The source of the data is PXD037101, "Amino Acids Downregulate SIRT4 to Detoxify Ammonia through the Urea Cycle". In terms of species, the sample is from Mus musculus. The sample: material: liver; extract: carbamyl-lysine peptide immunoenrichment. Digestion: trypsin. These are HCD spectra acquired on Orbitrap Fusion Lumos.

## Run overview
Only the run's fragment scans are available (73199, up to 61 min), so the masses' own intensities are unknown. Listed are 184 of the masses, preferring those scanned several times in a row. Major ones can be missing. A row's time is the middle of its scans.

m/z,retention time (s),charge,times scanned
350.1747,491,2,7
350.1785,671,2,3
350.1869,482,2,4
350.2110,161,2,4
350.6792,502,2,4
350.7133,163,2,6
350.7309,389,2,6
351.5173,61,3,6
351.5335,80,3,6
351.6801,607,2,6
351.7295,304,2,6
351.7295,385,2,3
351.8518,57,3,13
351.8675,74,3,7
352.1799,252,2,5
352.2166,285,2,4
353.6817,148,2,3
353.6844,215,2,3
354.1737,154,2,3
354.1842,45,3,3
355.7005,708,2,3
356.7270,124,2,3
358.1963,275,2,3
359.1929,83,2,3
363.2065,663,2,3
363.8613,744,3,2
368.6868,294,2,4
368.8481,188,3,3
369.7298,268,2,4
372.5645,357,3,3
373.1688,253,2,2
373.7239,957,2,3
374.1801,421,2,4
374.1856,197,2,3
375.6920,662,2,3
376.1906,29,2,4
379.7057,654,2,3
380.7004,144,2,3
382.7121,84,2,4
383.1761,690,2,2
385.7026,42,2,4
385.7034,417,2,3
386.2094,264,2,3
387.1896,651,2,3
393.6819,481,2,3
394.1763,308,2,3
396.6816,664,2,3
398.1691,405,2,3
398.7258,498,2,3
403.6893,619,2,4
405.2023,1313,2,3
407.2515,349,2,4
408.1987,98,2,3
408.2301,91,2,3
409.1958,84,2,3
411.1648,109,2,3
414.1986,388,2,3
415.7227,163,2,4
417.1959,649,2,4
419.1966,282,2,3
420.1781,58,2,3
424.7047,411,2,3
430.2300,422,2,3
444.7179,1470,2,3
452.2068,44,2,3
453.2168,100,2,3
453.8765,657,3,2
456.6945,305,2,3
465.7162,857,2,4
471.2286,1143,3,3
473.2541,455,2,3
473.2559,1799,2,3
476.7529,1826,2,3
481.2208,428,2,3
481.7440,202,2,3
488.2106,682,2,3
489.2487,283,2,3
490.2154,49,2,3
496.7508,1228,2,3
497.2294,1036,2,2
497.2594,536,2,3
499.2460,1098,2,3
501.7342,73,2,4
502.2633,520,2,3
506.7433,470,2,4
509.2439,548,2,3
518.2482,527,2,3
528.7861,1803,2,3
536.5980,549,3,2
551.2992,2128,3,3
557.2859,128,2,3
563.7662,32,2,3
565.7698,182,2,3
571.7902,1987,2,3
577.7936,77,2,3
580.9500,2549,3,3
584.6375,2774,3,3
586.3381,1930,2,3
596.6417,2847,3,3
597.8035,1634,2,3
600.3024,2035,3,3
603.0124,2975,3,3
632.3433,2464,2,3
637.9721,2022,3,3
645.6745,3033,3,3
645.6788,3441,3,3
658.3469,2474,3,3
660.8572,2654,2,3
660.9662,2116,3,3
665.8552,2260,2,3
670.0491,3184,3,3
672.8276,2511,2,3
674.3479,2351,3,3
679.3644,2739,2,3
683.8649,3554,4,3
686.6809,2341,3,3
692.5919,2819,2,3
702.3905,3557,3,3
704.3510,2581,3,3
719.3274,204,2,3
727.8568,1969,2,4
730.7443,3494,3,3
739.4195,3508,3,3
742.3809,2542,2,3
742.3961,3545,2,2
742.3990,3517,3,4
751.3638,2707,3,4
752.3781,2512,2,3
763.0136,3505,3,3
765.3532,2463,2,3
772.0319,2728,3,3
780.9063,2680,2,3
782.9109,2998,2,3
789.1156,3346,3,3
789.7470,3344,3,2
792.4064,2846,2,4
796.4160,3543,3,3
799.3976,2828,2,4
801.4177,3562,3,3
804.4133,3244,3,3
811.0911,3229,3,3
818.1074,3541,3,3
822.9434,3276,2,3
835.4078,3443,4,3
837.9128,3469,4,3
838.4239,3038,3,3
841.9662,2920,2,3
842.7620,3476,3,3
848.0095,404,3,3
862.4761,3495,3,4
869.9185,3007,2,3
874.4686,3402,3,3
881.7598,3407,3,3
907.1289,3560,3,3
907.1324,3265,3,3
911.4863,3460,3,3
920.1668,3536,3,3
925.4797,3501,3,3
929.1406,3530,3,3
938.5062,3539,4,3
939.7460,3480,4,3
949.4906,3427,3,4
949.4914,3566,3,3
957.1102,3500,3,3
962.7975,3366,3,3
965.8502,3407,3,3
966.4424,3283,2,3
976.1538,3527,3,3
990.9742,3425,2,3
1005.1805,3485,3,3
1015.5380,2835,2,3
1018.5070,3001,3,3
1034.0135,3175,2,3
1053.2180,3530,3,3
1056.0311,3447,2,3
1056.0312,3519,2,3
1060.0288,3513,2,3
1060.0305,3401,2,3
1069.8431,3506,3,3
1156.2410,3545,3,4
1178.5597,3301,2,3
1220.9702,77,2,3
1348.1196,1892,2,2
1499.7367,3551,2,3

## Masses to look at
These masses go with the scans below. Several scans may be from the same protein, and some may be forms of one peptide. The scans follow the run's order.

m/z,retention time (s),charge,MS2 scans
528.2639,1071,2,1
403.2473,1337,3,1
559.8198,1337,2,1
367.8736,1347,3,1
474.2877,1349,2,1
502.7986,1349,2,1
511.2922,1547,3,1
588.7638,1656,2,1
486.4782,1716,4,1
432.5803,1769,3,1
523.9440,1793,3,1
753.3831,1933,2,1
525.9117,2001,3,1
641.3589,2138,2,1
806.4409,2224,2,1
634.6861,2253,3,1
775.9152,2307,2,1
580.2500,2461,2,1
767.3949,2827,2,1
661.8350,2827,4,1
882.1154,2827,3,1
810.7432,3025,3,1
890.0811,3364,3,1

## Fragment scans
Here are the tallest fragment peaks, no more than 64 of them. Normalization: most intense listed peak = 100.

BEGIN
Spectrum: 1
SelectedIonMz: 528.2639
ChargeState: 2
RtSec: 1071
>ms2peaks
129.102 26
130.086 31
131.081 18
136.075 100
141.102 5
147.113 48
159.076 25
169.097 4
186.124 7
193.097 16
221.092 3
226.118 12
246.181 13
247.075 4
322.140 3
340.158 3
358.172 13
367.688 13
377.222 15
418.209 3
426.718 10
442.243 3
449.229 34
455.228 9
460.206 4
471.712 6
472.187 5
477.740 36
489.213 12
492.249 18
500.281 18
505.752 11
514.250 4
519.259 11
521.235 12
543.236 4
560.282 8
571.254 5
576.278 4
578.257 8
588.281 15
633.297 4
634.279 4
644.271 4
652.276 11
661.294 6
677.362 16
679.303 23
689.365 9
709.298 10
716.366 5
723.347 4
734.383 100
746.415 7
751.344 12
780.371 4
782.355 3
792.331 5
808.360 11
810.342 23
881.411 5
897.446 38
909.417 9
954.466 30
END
Putative peptide: TGYGK(+57.02)DMVK (prob. 0.90)
Protein: Uricase (Uox, P25688)
Peak assignments: y1-H2O (129.102); y1-NH3 (130.086); a2 (131.081); Y immonium (136.075); y1 (147.113); b2 (159.076); int. GY-CO (193.097); int. GY (221.092); y2 (246.181); int. DM (247.075); b3 (322.140); b6++ (340.158); int. GK(+57.02)D (358.172); y3 (377.222); y7++ (449.229); y8++ (477.740); int. GK(+57.02)DM (489.213); y4 (492.249); parent-H2O++ (519.259); int. YGK(+57.02)D (521.235); b6-H2O (661.294); y5 (677.362); b6 (679.303); y6-H2O (716.366); y6 (734.383); a7 (782.355); b7-H2O (792.331); b7 (810.342); y7 (897.446); b8 (909.417); y8 (954.466)

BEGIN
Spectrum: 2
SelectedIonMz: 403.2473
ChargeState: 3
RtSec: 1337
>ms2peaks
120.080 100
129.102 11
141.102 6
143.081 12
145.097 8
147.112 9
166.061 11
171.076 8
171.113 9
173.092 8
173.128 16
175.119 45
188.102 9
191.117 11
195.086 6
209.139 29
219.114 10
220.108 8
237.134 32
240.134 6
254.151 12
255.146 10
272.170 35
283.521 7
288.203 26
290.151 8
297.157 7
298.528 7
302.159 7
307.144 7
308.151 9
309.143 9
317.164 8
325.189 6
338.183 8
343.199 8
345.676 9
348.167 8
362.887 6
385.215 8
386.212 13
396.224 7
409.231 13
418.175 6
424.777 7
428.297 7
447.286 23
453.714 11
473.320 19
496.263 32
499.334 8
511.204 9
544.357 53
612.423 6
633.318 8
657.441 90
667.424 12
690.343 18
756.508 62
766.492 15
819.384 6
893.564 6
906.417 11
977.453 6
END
Putative peptide: NTVHVLAK(+57.02)LR (prob. 0.90)
Protein: Uricase (Uox, P25688)
Peak assignments: y1 (175.119); a2 (188.102); y2 (288.203); b3-H2O (297.157); y7+++ (298.528); int. TVH (338.183); y7++ (447.286); y3 (473.320); y4 (544.357); y5 (657.441); y6 (756.508); y7 (893.564)

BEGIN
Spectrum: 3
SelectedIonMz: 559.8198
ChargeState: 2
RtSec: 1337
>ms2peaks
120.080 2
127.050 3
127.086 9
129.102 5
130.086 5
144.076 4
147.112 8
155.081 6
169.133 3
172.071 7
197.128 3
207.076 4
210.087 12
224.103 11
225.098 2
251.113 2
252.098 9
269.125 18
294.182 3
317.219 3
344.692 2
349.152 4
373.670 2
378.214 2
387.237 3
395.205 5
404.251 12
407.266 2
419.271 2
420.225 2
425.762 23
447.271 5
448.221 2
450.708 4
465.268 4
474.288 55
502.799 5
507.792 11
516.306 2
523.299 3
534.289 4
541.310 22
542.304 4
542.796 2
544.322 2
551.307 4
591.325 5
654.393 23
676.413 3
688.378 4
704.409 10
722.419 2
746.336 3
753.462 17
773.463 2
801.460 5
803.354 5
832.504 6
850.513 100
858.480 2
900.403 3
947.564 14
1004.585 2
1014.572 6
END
Putative peptide: NGPPVIHSGIK (prob. 0.99)
Protein: Uricase (Uox, P25688)
Peak assignments: int. GP-CO (127.086); y1-H2O (129.102); y1-NH3 (130.086); a2 (144.076); y1 (147.112); int. GP (155.081); int. PV-CO (169.133); b2 (172.071); int. PV (197.128); int. HS (225.098); b3-H2O (251.113); b3-NH3 (252.098); b3 (269.125); int. PPV (294.182); y3 (317.219); b4-NH3 (349.152); int. IHSG (395.205); y4 (404.251); int. PPVI (407.266); y8++ (425.762); int. PVIH (447.271); b5-NH3 (448.221); y9++ (474.288); y10++ (502.799); y5-H2O (523.299); y5 (541.310); int. PPVIH (544.322); parent-NH3++ (551.307); int. PVIHSG (591.325); y6 (654.393); y7 (753.462); y8-H2O (832.504); y8 (850.513); y9 (947.564); y10 (1004.585)

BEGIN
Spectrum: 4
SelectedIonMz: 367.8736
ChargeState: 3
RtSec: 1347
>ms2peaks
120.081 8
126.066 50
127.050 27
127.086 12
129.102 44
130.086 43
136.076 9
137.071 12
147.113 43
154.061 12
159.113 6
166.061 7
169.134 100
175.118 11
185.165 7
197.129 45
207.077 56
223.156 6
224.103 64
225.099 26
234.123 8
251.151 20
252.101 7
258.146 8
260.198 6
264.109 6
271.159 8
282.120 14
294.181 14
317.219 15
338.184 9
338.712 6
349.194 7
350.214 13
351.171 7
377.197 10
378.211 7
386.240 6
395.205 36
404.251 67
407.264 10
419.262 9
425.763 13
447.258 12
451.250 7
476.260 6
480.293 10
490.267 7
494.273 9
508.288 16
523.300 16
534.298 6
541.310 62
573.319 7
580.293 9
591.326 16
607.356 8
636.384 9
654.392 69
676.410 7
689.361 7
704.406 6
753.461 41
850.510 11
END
Relative to scan 3, this peptide measures about 17.03 Da lighter. Shared peaks include scan 3's y1, y3, y4, y5, y6, y7, y8 and y8++. Moved by the same mass: that scan's b3 to 252.101.
Putative peptide: N(-17.03)GPPVIHSGIK (prob. 0.70)
Protein: Uricase (Uox, P25688), if the peptide is right
Peak assignments: a2 (127.050); y1-H2O (129.102); y1-NH3 (130.086); y1 (147.113); y3++ (159.113); int. PV-CO (169.134); int. PV (197.129); int. IH-CO (223.156); a3 (224.103); int. HS (225.099); int. IH (251.151); b3 (252.101); int. SGI (258.146); y2 (260.198); int. HSG-H2O (264.109); y5++ (271.159); int. HSG (282.120); int. PPV (294.181); y3 (317.219); int. IHS (338.184); y4-H2O (386.240); int. IHSG (395.205); y4 (404.251); int. PPVI (407.264); y8++ (425.763); y5-H2O (523.300); y5 (541.310); int. PVIHSG (591.326); y6-H2O (636.384); y6 (654.392); y7 (753.461); y8 (850.510)

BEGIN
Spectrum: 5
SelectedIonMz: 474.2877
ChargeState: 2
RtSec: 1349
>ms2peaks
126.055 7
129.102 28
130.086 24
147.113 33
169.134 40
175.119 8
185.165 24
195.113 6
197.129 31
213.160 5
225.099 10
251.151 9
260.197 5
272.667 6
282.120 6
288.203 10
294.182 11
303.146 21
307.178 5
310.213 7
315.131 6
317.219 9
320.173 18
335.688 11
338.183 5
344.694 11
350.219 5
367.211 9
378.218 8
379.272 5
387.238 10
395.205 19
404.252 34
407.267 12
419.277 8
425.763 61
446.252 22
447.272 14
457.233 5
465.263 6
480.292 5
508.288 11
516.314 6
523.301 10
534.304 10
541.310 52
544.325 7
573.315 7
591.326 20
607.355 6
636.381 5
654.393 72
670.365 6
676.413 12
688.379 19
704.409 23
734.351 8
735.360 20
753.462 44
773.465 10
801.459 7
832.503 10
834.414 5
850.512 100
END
Relative to scan 3, the neutral mass is about 171.06 Da lighter. Shared peaks include scan 3's y1, y3, y4, y5, y6, y7, y8 and y8++.
Putative peptide: PPVIHSGIK (prob. 0.99)
Protein: Uricase (Uox, P25688)
Peak assignments: y1-H2O (129.102); y1-NH3 (130.086); y1 (147.113); int. PV-CO (169.134); int. VI-CO (185.165); b2 (195.113); int. PV (197.129); int. VI (213.160); int. HS (225.099); int. IH (251.151); y2 (260.197); b5++ (272.667); int. HSG (282.120); b3 (294.182); b6-H2O++ (307.178); int. PVI (310.213); y3 (317.219); int. IHS-H2O (320.173); b7-H2O++ (335.688); int. IHS (338.183); b7++ (344.694); int. VIH (350.219); a4 (379.272); int. IHSG (395.205); y4 (404.252); b4 (407.267); y8++ (425.763); int. PVIH (447.272); y5-H2O (523.301); int. PVIHS (534.304); y5 (541.310); b5 (544.325); int. PVIHSG (591.326); y6-H2O (636.381); y6 (654.393); b7-H2O (670.365); b7 (688.379); y7 (753.462); a8 (773.465); b8 (801.459); y8-H2O (832.503); y8 (850.512)

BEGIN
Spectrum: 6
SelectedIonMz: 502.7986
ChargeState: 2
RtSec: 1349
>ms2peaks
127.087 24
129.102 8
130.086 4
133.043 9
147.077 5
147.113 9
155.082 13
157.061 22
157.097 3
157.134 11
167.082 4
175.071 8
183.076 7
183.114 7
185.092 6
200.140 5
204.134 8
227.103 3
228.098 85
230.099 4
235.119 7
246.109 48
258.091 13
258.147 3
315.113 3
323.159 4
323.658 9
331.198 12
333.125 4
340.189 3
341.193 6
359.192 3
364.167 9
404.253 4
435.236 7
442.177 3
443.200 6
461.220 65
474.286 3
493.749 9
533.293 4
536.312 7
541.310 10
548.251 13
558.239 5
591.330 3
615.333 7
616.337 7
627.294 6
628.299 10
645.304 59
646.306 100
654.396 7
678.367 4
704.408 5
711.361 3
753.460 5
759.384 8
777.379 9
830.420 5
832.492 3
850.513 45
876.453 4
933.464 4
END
Against scan 5, this peptide measures about 57.02 Da heavier. Recurring here: scan 5's y1, y4, y5, y6, y7 and y8.
Putative peptide: GPPVIHSGIK (prob. 0.99)
Protein: Uricase (Uox, P25688)
Peak assignments: a2 (127.087); y1-H2O (129.102); y1-NH3 (130.086); y1 (147.113); b2 (155.082); y4 (404.253); y9++ (474.286); y5 (541.310); y6 (654.396); y7 (753.460); y8 (850.513)

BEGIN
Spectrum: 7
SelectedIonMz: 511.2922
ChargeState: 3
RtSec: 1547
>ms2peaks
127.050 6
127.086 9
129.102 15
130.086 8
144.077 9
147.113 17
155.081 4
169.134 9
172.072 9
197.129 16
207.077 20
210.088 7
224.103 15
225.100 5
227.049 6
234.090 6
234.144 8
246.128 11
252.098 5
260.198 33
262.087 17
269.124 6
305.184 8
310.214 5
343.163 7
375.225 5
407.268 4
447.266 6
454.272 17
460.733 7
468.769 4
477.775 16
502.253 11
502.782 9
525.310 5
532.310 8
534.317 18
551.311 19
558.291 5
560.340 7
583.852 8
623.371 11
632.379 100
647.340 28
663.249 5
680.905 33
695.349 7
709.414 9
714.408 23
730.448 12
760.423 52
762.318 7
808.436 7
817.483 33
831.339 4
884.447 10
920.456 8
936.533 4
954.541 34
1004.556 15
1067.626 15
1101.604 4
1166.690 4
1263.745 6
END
Compared with scan 3, this peptide measures about 413.23 Da heavier. Shared peaks include that scan's b2, b3 and y1. Shifted by that mass: that scan's y3 to 730.448 (y6 here), y4 to 817.483 (y7 here), y5 to 954.541 (y8 here), y6 to 1067.626 (y9 here), y7 to 1166.690 (y10 here).
Putative peptide: NGPPVIHSGIK(+57.02)DLK (prob. 0.90)
Protein: Uricase (Uox, P25688)
Peak assignments: int. GP-CO (127.086); y1-H2O (129.102); y1-NH3 (130.086); a2 (144.077); y1 (147.113); int. GP (155.081); int. PV-CO (169.134); b2 (172.072); int. PV (197.129); int. HS (225.100); b3-NH3 (252.098); y2 (260.198); b3 (269.124); int. PVI (310.214); y3 (375.225); int. PPVI (407.268); y12+++ (454.272); y8-H2O++ (468.769); y8++ (477.775); y9-H2O++ (525.310); y9++ (534.317); y4 (560.340); y10++ (583.852); y11-H2O++ (623.371); y11++ (632.379); y12++ (680.905); y13++ (709.414); y6 (730.448); y7 (817.483); y8-H2O (936.533); y8 (954.541); y9 (1067.626); y10 (1166.690); y11 (1263.745)

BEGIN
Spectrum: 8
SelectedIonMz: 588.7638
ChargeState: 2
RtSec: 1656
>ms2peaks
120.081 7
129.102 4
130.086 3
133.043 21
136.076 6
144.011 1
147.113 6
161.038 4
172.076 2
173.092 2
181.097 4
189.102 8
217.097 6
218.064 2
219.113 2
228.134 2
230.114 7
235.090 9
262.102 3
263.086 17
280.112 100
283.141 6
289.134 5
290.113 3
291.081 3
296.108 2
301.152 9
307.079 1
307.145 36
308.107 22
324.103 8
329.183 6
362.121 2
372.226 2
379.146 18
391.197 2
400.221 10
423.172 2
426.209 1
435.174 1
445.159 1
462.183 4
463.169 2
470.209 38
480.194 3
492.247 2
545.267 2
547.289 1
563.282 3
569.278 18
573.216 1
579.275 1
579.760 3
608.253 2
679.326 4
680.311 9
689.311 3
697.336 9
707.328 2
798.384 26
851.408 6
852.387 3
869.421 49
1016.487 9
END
Putative peptide: C(+57.02)FATQVYC(+57.02)K (prob. 0.99)
Protein: Uricase (Uox, P25688)
Peak assignments: F immonium (120.081); y1-H2O (129.102); y1-NH3 (130.086); a1 (133.043); Y immonium (136.076); y1 (147.113); int. AT (173.092); int. FA (219.113); int. QV (228.134); int. TQ (230.114); a2 (280.112); int. ATQ-H2O (283.141); y2-H2O (289.134); int. YC(+57.02)-CO (296.108); int. ATQ (301.152); y2 (307.145); b2 (308.107); int. YC(+57.02) (324.103); int. TQV (329.183); b3 (379.146); int. QVY (391.197); int. ATQV (400.221); int. VYC(+57.02) (423.172); y7-H2O++ (426.209); b4-H2O (462.183); y3 (470.209); b4 (480.194); int. TQVY (492.247); y4 (569.278); parent-H2O++ (579.760); b5 (608.253); y5-NH3 (680.311); b6-H2O (689.311); y5 (697.336); y6 (798.384); y7-H2O (851.408); y7 (869.421); y8 (1016.487)

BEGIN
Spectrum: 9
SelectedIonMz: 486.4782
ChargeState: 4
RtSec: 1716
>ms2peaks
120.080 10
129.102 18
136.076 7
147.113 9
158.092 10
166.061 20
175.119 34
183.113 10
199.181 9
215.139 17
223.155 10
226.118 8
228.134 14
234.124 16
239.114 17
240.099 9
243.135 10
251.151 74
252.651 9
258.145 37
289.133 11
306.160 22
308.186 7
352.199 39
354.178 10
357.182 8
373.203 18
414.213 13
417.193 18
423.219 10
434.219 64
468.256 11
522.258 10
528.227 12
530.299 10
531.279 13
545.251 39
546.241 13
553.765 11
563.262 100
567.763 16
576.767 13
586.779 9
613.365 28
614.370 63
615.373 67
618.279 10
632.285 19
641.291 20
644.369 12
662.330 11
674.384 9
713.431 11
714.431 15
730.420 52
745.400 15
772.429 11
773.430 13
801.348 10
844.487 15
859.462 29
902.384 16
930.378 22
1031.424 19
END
Putative peptide: IHTPTGTHFC(+57.02)EVEQMR (prob. 0.99)
Protein: Uricase (Uox, P25688)
Peak assignments: F immonium (120.080); y1-NH3 (158.092); y1 (175.119); a2 (223.155); int. HT (239.114); b2 (251.151); y2-NH3 (289.133); y2 (306.160); b3 (352.199); b8-H2O++ (414.213); y3-NH3 (417.193); b8++ (423.219); y3 (434.219); y4-H2O (545.251); y4 (563.262); b10-H2O++ (567.763); b10++ (576.767); b11-H2O++ (632.285); b11++ (641.291); y5 (662.330)

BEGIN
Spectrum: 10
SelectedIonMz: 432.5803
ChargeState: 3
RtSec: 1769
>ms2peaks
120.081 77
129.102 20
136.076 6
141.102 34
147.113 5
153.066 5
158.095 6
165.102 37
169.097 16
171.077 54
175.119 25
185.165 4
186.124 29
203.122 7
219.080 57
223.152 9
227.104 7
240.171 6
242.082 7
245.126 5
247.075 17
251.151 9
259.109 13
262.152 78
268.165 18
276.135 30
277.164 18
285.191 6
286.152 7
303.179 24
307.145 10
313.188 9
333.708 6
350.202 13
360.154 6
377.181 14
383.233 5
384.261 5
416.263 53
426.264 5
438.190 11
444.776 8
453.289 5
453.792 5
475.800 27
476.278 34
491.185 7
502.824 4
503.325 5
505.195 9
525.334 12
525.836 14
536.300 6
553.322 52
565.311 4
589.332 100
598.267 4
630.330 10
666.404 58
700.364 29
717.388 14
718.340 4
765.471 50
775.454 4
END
Putative peptide: DMVK(+57.02)VLHIQR (prob. 0.90)
Protein: Uricase (Uox, P25688)
Peak assignments: y1-NH3 (158.095); y1 (175.119); a2 (219.080); b2 (247.075); y4++ (277.164); y2-NH3 (286.152); y2 (303.179); y5++ (333.708); int. VK(+57.02)V (384.261); y3 (416.263); y7++ (475.800); y8++ (525.334); y8++ 13C (525.836); y4-NH3 (536.300); y4 (553.322); b5 (630.330); y5 (666.404); y6 (765.471)

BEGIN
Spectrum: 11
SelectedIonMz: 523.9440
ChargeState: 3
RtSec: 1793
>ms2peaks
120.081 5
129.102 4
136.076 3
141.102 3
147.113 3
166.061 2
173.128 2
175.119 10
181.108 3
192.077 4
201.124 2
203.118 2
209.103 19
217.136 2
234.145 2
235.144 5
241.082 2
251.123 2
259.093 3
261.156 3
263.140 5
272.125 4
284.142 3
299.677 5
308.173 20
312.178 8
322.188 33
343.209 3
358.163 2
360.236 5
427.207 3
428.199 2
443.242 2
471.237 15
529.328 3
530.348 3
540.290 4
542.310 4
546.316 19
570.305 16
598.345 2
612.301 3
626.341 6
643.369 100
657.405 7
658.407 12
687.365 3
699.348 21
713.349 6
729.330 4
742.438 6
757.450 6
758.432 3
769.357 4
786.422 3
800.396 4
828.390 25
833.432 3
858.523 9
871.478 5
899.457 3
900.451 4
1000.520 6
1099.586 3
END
Putative peptide: AHVYVEEVPWK(+57.02)R (prob. 0.90)
Protein: Uricase (Uox, P25688)
Peak assignments: Y immonium (136.076); y1 (175.119); a2 (181.108); b2 (209.103); int. VY-CO (235.144); int. EE-H2O (241.082); int. EE (259.093); int. VY (263.140); int. PW (284.142); b3 (308.173); y4++ (322.188); y2-NH3 (343.209); int. VEE (358.163); y2 (360.236); a4 (443.242); b4 (471.237); a5 (542.310); y3 (546.316); b5 (570.305); y4-NH3 (626.341); y4 (643.369); b6 (699.348); y5 (742.438); a7 (800.396); b7 (828.390); y6 (871.478); y7 (1000.520); y8 (1099.586)

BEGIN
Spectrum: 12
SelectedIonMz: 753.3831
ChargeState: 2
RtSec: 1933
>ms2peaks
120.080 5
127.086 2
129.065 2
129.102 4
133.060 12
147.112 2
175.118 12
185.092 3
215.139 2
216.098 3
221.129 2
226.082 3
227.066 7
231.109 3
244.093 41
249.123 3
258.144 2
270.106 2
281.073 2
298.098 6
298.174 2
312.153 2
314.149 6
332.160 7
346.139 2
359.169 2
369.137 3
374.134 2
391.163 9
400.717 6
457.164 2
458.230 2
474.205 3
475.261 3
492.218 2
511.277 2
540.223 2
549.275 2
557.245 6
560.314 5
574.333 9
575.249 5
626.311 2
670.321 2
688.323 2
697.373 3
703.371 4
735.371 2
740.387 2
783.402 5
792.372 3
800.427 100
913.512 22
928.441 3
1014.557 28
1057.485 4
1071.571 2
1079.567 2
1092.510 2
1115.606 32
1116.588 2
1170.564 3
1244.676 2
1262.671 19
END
Putative peptide: DQFTTLPEVK(+57.02)DR (prob. 0.75)
Protein: Uricase (Uox, P25688), if the peptide is right
Peak assignments: F immonium (120.080); y1 (175.118); int. TL (215.139); a2 (216.098); int. FT-CO (221.129); b2-H2O (226.082); b2-NH3 (227.066); b2 (244.093); int. FT (249.123); b3-NH3 (374.134); b3 (391.163); y6++ (400.717); y3-NH3 (458.230); b4-H2O (474.205); y3 (475.261); b4 (492.218); y4 (574.333); b5-H2O (575.249); int. PEVK(+57.02)D (626.311); b6-H2O (688.323); y5 (703.371); y6-NH3 (783.402); y6 (800.427); y7 (913.512); y8 (1014.557); y9 (1115.606); y10-H2O (1244.676); y10 (1262.671)

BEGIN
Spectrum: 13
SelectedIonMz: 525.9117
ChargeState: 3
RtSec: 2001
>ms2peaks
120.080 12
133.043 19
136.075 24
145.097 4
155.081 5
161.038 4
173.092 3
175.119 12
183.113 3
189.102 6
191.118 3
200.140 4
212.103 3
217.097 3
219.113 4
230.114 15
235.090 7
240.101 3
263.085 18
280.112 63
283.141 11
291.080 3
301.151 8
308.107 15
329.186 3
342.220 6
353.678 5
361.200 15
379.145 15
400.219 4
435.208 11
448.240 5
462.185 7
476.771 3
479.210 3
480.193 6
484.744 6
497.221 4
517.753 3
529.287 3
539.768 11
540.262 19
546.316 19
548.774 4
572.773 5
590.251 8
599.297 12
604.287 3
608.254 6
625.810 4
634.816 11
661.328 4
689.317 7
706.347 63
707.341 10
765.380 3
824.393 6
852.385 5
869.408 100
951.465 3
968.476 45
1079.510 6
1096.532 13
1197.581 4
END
Compared with scan 8, this peptide measures about 399.20 Da heavier. The peaks in common include that scan's b2, b3, b4 and b5. Shifted by that mass: scan 8's y1 to 546.316 (y3 here), y2 to 706.347 (y4 here), y3 to 869.408 (y5 here), y4 to 968.476 (y6 here), y5 to 1096.532 (y7 here).
Putative peptide: C(+57.02)FATQVYC(+57.02)K(+57.02)WR (prob. 0.90)
Protein: Uricase (Uox, P25688)
Peak assignments: F immonium (120.080); a1 (133.043); Y immonium (136.075); int. AT-CO (145.097); int. AT-H2O (155.081); int. AT (173.092); y1 (175.119); int. FA-CO (191.118); int. TQ-H2O (212.103); int. FA (219.113); int. TQ (230.114); a2 (280.112); int. ATQ-H2O (283.141); int. ATQ (301.151); b2 (308.107); int. TQV (329.186); y4++ (353.678); y2 (361.200); b3 (379.145); int. ATQV (400.219); y5++ (435.208); b4-H2O (462.185); b4 (480.193); y6++ (484.744); y3-NH3 (529.287); y7-NH3++ (540.262); y3 (546.316); y7++ (548.774); y8++ (599.297); b5 (608.254); y9-H2O++ (625.810); y9++ (634.816); y4 (706.347); y5 (869.408); y6 (968.476); y7-NH3 (1079.510); y7 (1096.532); y8 (1197.581)

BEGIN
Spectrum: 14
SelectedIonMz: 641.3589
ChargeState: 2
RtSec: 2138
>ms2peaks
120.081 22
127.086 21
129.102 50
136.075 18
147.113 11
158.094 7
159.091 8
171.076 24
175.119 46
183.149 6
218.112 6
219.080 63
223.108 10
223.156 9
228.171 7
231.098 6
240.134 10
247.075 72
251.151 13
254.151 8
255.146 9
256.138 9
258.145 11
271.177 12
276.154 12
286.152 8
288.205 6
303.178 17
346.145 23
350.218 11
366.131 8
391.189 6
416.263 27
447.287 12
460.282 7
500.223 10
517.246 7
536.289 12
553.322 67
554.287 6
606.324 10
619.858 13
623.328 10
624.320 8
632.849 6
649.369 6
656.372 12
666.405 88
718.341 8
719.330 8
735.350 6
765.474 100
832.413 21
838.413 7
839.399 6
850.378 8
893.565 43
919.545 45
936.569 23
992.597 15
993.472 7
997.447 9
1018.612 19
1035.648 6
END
Against scan 10, the neutral mass is about 14.02 Da lighter. The peaks in common include scan 10's b2, y1, y2, y3, y4, y5 and y6.
Putative peptide: DMVK(+43.01)VLHIQR (prob. 0.90)
Protein: Uricase (Uox, P25688)
Peak assignments: y1-NH3 (158.094); y1 (175.119); a2 (219.080); int. LH-CO (223.156); b2 (247.075); int. LH (251.151); int. VK(+43.01) (271.177); y2-NH3 (286.152); y2 (303.178); b3 (346.145); int. VLH (350.218); y3 (416.263); y7-NH3++ (460.282); b4-NH3 (500.223); b4 (517.246); y4-NH3 (536.289); y4 (553.322); parent-NH3++ (632.849); y5 (666.405); y6 (765.474); y7-NH3 (919.545); y7 (936.569); y8-NH3 (1018.612); y8 (1035.648)

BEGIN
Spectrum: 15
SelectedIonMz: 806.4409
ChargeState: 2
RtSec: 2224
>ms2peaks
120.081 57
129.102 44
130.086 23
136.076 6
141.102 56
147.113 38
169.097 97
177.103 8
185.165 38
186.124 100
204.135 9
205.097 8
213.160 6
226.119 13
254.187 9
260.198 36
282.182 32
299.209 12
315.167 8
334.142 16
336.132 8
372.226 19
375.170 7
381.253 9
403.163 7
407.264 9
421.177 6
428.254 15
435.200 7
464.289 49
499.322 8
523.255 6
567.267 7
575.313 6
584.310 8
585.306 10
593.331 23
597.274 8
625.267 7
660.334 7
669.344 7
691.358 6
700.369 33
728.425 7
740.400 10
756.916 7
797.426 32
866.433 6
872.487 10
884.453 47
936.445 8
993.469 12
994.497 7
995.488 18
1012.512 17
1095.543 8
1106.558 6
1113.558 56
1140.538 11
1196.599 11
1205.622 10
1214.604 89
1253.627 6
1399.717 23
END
Putative peptide: VLK(+57.02)TTQSGFEGFLK (prob. 0.90)
Protein: Uricase (Uox, P25688)
Peak assignments: F immonium (120.081); y1-H2O (129.102); y1-NH3 (130.086); y1 (147.113); int. GF-CO (177.103); a2 (185.165); int. GF (205.097); b2 (213.160); y2 (260.198); int. LK(+57.02) (299.209); int. GFE (334.142); b3-NH3 (381.253); y3 (407.264); y4 (464.289); b4 (499.322); y5-H2O (575.313); y5 (593.331); y12-H2O++ (691.358); y12++ (700.369); b6 (728.425); y6 (740.400); y13++ (756.916); y7 (797.426); y8-H2O (866.433); b8 (872.487); y8 (884.453); y9-H2O (994.497); y9-NH3 (995.488); y9 (1012.512); y10-H2O (1095.543); y10 (1113.558); y11-H2O (1196.599); b11 (1205.622); y11 (1214.604); y12 (1399.717)

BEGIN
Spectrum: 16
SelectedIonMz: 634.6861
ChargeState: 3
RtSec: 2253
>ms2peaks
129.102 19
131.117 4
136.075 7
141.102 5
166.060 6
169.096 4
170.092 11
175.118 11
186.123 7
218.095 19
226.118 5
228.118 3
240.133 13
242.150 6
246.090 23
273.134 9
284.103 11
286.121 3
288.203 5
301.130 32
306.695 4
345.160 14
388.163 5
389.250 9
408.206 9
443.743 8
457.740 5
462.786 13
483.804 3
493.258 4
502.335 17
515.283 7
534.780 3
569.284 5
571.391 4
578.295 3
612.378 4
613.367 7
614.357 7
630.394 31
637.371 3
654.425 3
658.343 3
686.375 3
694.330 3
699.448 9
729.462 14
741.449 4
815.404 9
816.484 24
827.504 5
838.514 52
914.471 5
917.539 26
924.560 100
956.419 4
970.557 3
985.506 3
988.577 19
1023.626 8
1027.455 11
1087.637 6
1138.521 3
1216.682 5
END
Putative peptide: YHSIK(+57.02)EVATSVQLTLR (prob. 0.75)
Protein: Uricase (Uox, P25688), if the peptide is right
Peak assignments: Y immonium (136.075); y1 (175.118); y3-H2O++ (186.123); int. QL (242.150); a2 (273.134); y2 (288.203); b2 (301.130); y5-H2O++ (306.695); b3 (388.163); y3 (389.250); b6++ (408.206); b7++ (457.740); b8++ (493.258); y4 (502.335); int. SIK(+57.02)E (515.283); b9-H2O++ (534.780); b10-H2O++ (578.295); y5-H2O (612.378); y5-NH3 (613.367); y5 (630.394); y6 (729.462); b6 (815.404); y7 (816.484); b7 (914.471); y8 (917.539); y9-H2O (970.557); b8 (985.506); y9 (988.577); y10 (1087.637); y11 (1216.682)

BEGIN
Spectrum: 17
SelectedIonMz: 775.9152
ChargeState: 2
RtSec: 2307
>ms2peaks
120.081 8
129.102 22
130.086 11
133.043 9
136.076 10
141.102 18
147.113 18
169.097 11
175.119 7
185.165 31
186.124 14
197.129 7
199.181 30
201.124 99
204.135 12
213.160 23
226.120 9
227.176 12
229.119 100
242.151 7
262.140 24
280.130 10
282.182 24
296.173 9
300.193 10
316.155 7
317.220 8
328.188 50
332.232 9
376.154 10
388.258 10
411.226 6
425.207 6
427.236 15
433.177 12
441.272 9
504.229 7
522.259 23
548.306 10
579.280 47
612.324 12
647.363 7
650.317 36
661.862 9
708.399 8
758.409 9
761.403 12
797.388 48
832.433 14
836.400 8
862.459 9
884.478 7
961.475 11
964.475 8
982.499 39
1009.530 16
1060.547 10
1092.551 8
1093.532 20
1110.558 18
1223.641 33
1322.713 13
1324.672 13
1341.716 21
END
Putative peptide: DIVLQK(+57.02)FAGPYDK (prob. 0.90)
Protein: Uricase (Uox, P25688)
Peak assignments: F immonium (120.081); y1-H2O (129.102); y1-NH3 (130.086); Y immonium (136.076); y1 (147.113); int. IV-CO (185.165); a2 (201.124); int. IV (213.160); int. AGP (226.120); b2 (229.119); int. LQ (242.151); y2 (262.140); a3 (300.193); b3 (328.188); int. PYD (376.154); y3 (425.207); b4 (441.272); y4 (522.259); y5 (579.280); y10++ (612.324); y6 (650.317); y11++ (661.862); y7 (797.388); b7-NH3 (884.478); y8-H2O (964.475); y8 (982.499); y9-H2O (1092.551); y9-NH3 (1093.532); y9 (1110.558); y10 (1223.641); y11 (1322.713)

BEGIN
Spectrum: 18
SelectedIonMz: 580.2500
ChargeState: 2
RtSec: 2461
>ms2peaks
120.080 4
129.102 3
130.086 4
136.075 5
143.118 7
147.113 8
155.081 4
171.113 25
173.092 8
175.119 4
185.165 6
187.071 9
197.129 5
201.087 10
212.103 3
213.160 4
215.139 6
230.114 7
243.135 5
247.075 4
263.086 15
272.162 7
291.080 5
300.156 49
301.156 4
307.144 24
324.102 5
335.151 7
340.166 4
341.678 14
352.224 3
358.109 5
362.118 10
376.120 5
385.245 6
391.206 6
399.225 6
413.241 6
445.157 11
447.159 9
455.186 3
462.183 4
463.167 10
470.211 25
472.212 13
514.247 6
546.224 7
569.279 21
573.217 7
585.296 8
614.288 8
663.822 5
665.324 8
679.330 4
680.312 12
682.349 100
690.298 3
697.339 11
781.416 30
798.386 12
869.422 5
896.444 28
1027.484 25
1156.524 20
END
Compared with scan 8, the neutral mass is about 17.03 Da lighter. Recurring here: scan 8's y1, y2, y3, y4, y5, y6 and y7. Moved by the same mass: scan 8's b2 to 291.080, b3 to 362.118, b4 to 463.167.
Putative peptide: C(+39.99)FATQVYC(+57.02)K (prob. 0.75)
Protein: Uricase (Uox, P25688), if the peptide is right
Peak assignments: F immonium (120.080); y1-H2O (129.102); y1-NH3 (130.086); Y immonium (136.075); y1 (147.113); a2 (263.086); b2 (291.080); y2 (307.144); b3 (362.118); b4-H2O (445.157); b4 (463.167); y3 (470.211); y4 (569.279); b5-H2O (573.217); y5-NH3 (680.312); b6 (690.298); y5 (697.339); y6 (798.386); y7 (869.422)

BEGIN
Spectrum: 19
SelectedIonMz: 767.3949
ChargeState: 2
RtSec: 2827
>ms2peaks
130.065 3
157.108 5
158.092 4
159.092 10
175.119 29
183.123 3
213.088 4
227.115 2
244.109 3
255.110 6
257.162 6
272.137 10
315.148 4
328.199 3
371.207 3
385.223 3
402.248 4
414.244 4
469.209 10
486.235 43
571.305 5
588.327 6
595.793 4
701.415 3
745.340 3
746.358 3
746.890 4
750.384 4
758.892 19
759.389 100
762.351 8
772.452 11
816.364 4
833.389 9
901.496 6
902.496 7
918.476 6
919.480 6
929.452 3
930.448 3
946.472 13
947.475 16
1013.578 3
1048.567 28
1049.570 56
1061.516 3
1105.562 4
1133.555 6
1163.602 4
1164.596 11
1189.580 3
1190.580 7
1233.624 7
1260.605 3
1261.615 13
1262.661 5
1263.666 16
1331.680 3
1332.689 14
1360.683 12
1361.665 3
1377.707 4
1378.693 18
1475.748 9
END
Putative peptide: RDVDFEAIWGAVR (prob. 0.99)
Protein: Uricase (Uox, P25688)
Peak assignments: y1-H2O (157.108); y1-NH3 (158.092); W immonium (159.092); y1 (175.119); int. WG (244.109); b2-NH3 (255.110); y2-NH3 (257.162); b2 (272.137); int. WGA (315.148); y3-NH3 (328.199); b3 (371.207); y4-NH3 (385.223); y4 (402.248); b4-NH3 (469.209); b4 (486.235); y5-NH3 (571.305); y5 (588.327); y6 (701.415); parent-NH3++ (758.892); b6 (762.351); y7 (772.452); b7-NH3 (816.364); b7 (833.389); y8 (901.496); y8 13C (902.496); a8 (918.476); a8 13C (919.480); b8-NH3 (929.452); b8-NH3 13C (930.448); b8 (946.472); b8 13C (947.475); y9 (1048.567); y10 (1163.602); b10 (1189.580); b11 (1260.605); y11 (1262.661); y12 (1377.707)

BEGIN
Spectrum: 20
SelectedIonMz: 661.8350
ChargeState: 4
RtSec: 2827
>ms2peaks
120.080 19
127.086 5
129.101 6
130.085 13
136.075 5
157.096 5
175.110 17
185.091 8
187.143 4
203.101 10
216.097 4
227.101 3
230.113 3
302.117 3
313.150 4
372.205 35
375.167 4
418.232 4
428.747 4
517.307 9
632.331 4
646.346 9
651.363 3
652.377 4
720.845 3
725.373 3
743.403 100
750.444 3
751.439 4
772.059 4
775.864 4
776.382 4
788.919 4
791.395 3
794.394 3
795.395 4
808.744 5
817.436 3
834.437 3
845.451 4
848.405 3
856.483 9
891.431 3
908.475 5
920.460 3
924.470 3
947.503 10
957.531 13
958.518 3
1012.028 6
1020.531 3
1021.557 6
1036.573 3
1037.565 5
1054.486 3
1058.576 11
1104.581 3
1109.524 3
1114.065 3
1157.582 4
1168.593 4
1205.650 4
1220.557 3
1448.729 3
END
Putative peptide: TTQSGFEGFLKDQFTTLPEVKDR (prob. 0.99)
Protein: Uricase (Uox, P25688)
Peak assignments: F immonium (120.080); a2 (175.110); b2-H2O (185.091); b2 (203.101); int. QS (216.097); int. PE (227.101); int. TQ (230.113); b3-H2O (313.150); y6++ (372.205); y7++ (428.747); y4 (517.307); y5 (646.346); y6 (743.403); y20+++ (772.059); y13++ (788.919); y14++ (845.451); y7 (856.483); y16++ (947.503); y8 (957.531); y17++ (1012.028); y9 (1058.576); y20++ (1157.582); y10 (1205.650); y12 (1448.729)

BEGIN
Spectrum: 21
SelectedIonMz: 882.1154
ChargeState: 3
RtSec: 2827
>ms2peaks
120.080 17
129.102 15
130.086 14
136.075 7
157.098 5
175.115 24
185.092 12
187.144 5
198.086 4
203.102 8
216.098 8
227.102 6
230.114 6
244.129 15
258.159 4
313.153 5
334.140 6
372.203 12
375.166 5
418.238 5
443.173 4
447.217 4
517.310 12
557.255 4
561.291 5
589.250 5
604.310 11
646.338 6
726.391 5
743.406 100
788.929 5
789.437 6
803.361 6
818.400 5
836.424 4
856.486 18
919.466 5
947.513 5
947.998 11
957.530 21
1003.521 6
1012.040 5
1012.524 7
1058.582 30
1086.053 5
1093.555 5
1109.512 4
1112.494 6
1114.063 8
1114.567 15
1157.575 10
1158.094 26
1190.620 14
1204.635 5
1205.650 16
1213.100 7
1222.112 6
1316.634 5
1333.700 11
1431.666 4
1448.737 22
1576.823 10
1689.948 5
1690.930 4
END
Same neutral mass as scan 20, in a different charge state and at about the same time. The peaks in common include scan 20's y8, y9, y10, y12, y13++, y16++, y17++ and y20++.
Putative peptide: TTQSGFEGFLKDQFTTLPEVKDR (prob. 0.99)
Protein: Uricase (Uox, P25688)
Peak assignments: F immonium (120.080); b2-H2O (185.092); int. QS-H2O (198.086); b2 (203.102); int. QS (216.098); int. PE (227.102); int. TQ (230.114); int. KD (244.129); b3-H2O (313.153); int. GFE (334.140); y6++ (372.203); y3 (418.238); y4 (517.310); y6-NH3 (726.391); y6 (743.406); y13++ (788.929); y13++ 13C (789.437); y7 (856.486); y16++ (947.513); y8 (957.530); y17-NH3++ (1003.521); y17++ (1012.040); y9 (1058.582); b20++ (1114.063); b20++ 13C (1114.567); y20++ (1157.575); y10 (1205.650); y21-NH3++ (1213.100); y11 (1333.700); y12 (1448.737); y13 (1576.823); y14 (1689.948)

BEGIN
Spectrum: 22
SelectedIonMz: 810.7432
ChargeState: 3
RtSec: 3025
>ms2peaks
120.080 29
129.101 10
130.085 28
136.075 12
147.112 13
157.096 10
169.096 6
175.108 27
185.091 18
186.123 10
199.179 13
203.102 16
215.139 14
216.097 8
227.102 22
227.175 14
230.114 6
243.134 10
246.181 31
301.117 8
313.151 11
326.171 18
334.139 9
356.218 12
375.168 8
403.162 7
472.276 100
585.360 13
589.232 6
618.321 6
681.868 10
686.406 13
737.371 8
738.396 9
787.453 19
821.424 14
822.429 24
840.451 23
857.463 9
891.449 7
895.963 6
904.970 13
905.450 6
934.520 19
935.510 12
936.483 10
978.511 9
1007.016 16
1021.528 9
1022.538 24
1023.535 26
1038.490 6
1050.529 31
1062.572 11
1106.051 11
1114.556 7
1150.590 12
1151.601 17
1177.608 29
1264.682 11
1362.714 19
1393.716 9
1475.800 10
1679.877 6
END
Relative to scan 20, this peptide measures about 214.10 Da lighter. The peaks in common include that scan's b2. Shifted by that mass, divided by the ion's charge: that scan's y13++ to 681.868 (y11++ here), y14++ to 738.396 (y12++ here), y16++ to 840.451 (y14++ here), y17++ to 904.970 (y15++ here), y20++ to 1050.529 (y18++ here).
Putative peptide: TTQSGFEGFLK(+57.02)DQFTTLPEVK (prob. 0.90)
Protein: Uricase (Uox, P25688)
Peak assignments: F immonium (120.080); y1-H2O (129.101); y1-NH3 (130.085); y1 (147.112); a2 (175.108); b2-H2O (185.091); b2 (203.102); int. TL (215.139); int. QS (216.097); int. PE (227.102); int. TQ (230.114); y2 (246.181); b3-H2O (313.151); int. PEV (326.171); int. GFE (334.139); y4 (472.276); y5 (585.360); y11++ (681.868); y6 (686.406); y12++ (738.396); y7 (787.453); y14++ (840.451); y15-H2O++ (895.963); y15++ (904.970); y8 (934.520); y16++ (978.511); y17++ (1007.016); y18++ (1050.529); y9 (1062.572); y19-NH3++ (1106.051); y19++ (1114.556); y10 (1177.608); y11 (1362.714); y12 (1475.800); y14 (1679.877)

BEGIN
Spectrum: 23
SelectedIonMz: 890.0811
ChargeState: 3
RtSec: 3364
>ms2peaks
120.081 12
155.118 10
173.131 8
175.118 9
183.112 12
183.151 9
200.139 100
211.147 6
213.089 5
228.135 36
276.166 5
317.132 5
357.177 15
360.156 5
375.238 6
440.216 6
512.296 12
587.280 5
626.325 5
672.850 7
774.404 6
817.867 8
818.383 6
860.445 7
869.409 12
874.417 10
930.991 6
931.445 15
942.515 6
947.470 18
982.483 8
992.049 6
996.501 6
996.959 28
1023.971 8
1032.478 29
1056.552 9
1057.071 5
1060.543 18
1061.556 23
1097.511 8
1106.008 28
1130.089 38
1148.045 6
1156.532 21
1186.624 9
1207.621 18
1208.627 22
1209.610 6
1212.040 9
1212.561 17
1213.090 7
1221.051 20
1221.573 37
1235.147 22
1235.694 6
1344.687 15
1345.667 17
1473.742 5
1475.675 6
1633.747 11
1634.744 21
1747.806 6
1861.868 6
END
Putative peptide: no peptide assigned

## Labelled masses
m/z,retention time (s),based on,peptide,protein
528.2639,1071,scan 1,TGYGK(+57.02)DMVK,Uox
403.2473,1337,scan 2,NTVHVLAK(+57.02)LR,Uox
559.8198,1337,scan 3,NGPPVIHSGIK,Uox
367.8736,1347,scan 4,N(-17.03)GPPVIHSGIK (uncertain),"Uox, if the peptide is right"
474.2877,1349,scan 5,PPVIHSGIK,Uox
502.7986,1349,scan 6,GPPVIHSGIK,Uox
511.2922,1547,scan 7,NGPPVIHSGIK(+57.02)DLK,Uox
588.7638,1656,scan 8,C(+57.02)FATQVYC(+57.02)K,Uox
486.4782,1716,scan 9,IHTPTGTHFC(+57.02)EVEQMR,Uox
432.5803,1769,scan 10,DMVK(+57.02)VLHIQR,Uox
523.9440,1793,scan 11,AHVYVEEVPWK(+57.02)R,Uox
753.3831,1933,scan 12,DQFTTLPEVK(+57.02)DR (uncertain),"Uox, if the peptide is right"
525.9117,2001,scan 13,C(+57.02)FATQVYC(+57.02)K(+57.02)WR,Uox
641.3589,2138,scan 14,DMVK(+43.01)VLHIQR,Uox
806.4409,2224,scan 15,VLK(+57.02)TTQSGFEGFLK,Uox
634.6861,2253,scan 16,YHSIK(+57.02)EVATSVQLTLR (uncertain),"Uox, if the peptide is right"
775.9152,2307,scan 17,DIVLQK(+57.02)FAGPYDK,Uox
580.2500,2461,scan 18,C(+39.99)FATQVYC(+57.02)K (uncertain),"Uox, if the peptide is right"
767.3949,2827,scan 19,RDVDFEAIWGAVR,Uox
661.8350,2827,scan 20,TTQSGFEGFLKDQFTTLPEVKDR,Uox
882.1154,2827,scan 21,TTQSGFEGFLKDQFTTLPEVKDR,Uox
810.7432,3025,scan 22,TTQSGFEGFLK(+57.02)DQFTTLPEVK,Uox
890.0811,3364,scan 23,no label,-

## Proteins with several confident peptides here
- Scans 1, 2, 3, 5, 6, 7, 8, 9, 10, 11, 13, 14, 15, 17, 19, 20, 21 and 22: 16 peptides of Uricase (Uox, P25688). These scans cover residues 19-33, 73-82, 108-119, 132-198 and 202-227 of its 303 residues. Scans 4, 12, 16 and 18 may belong here too.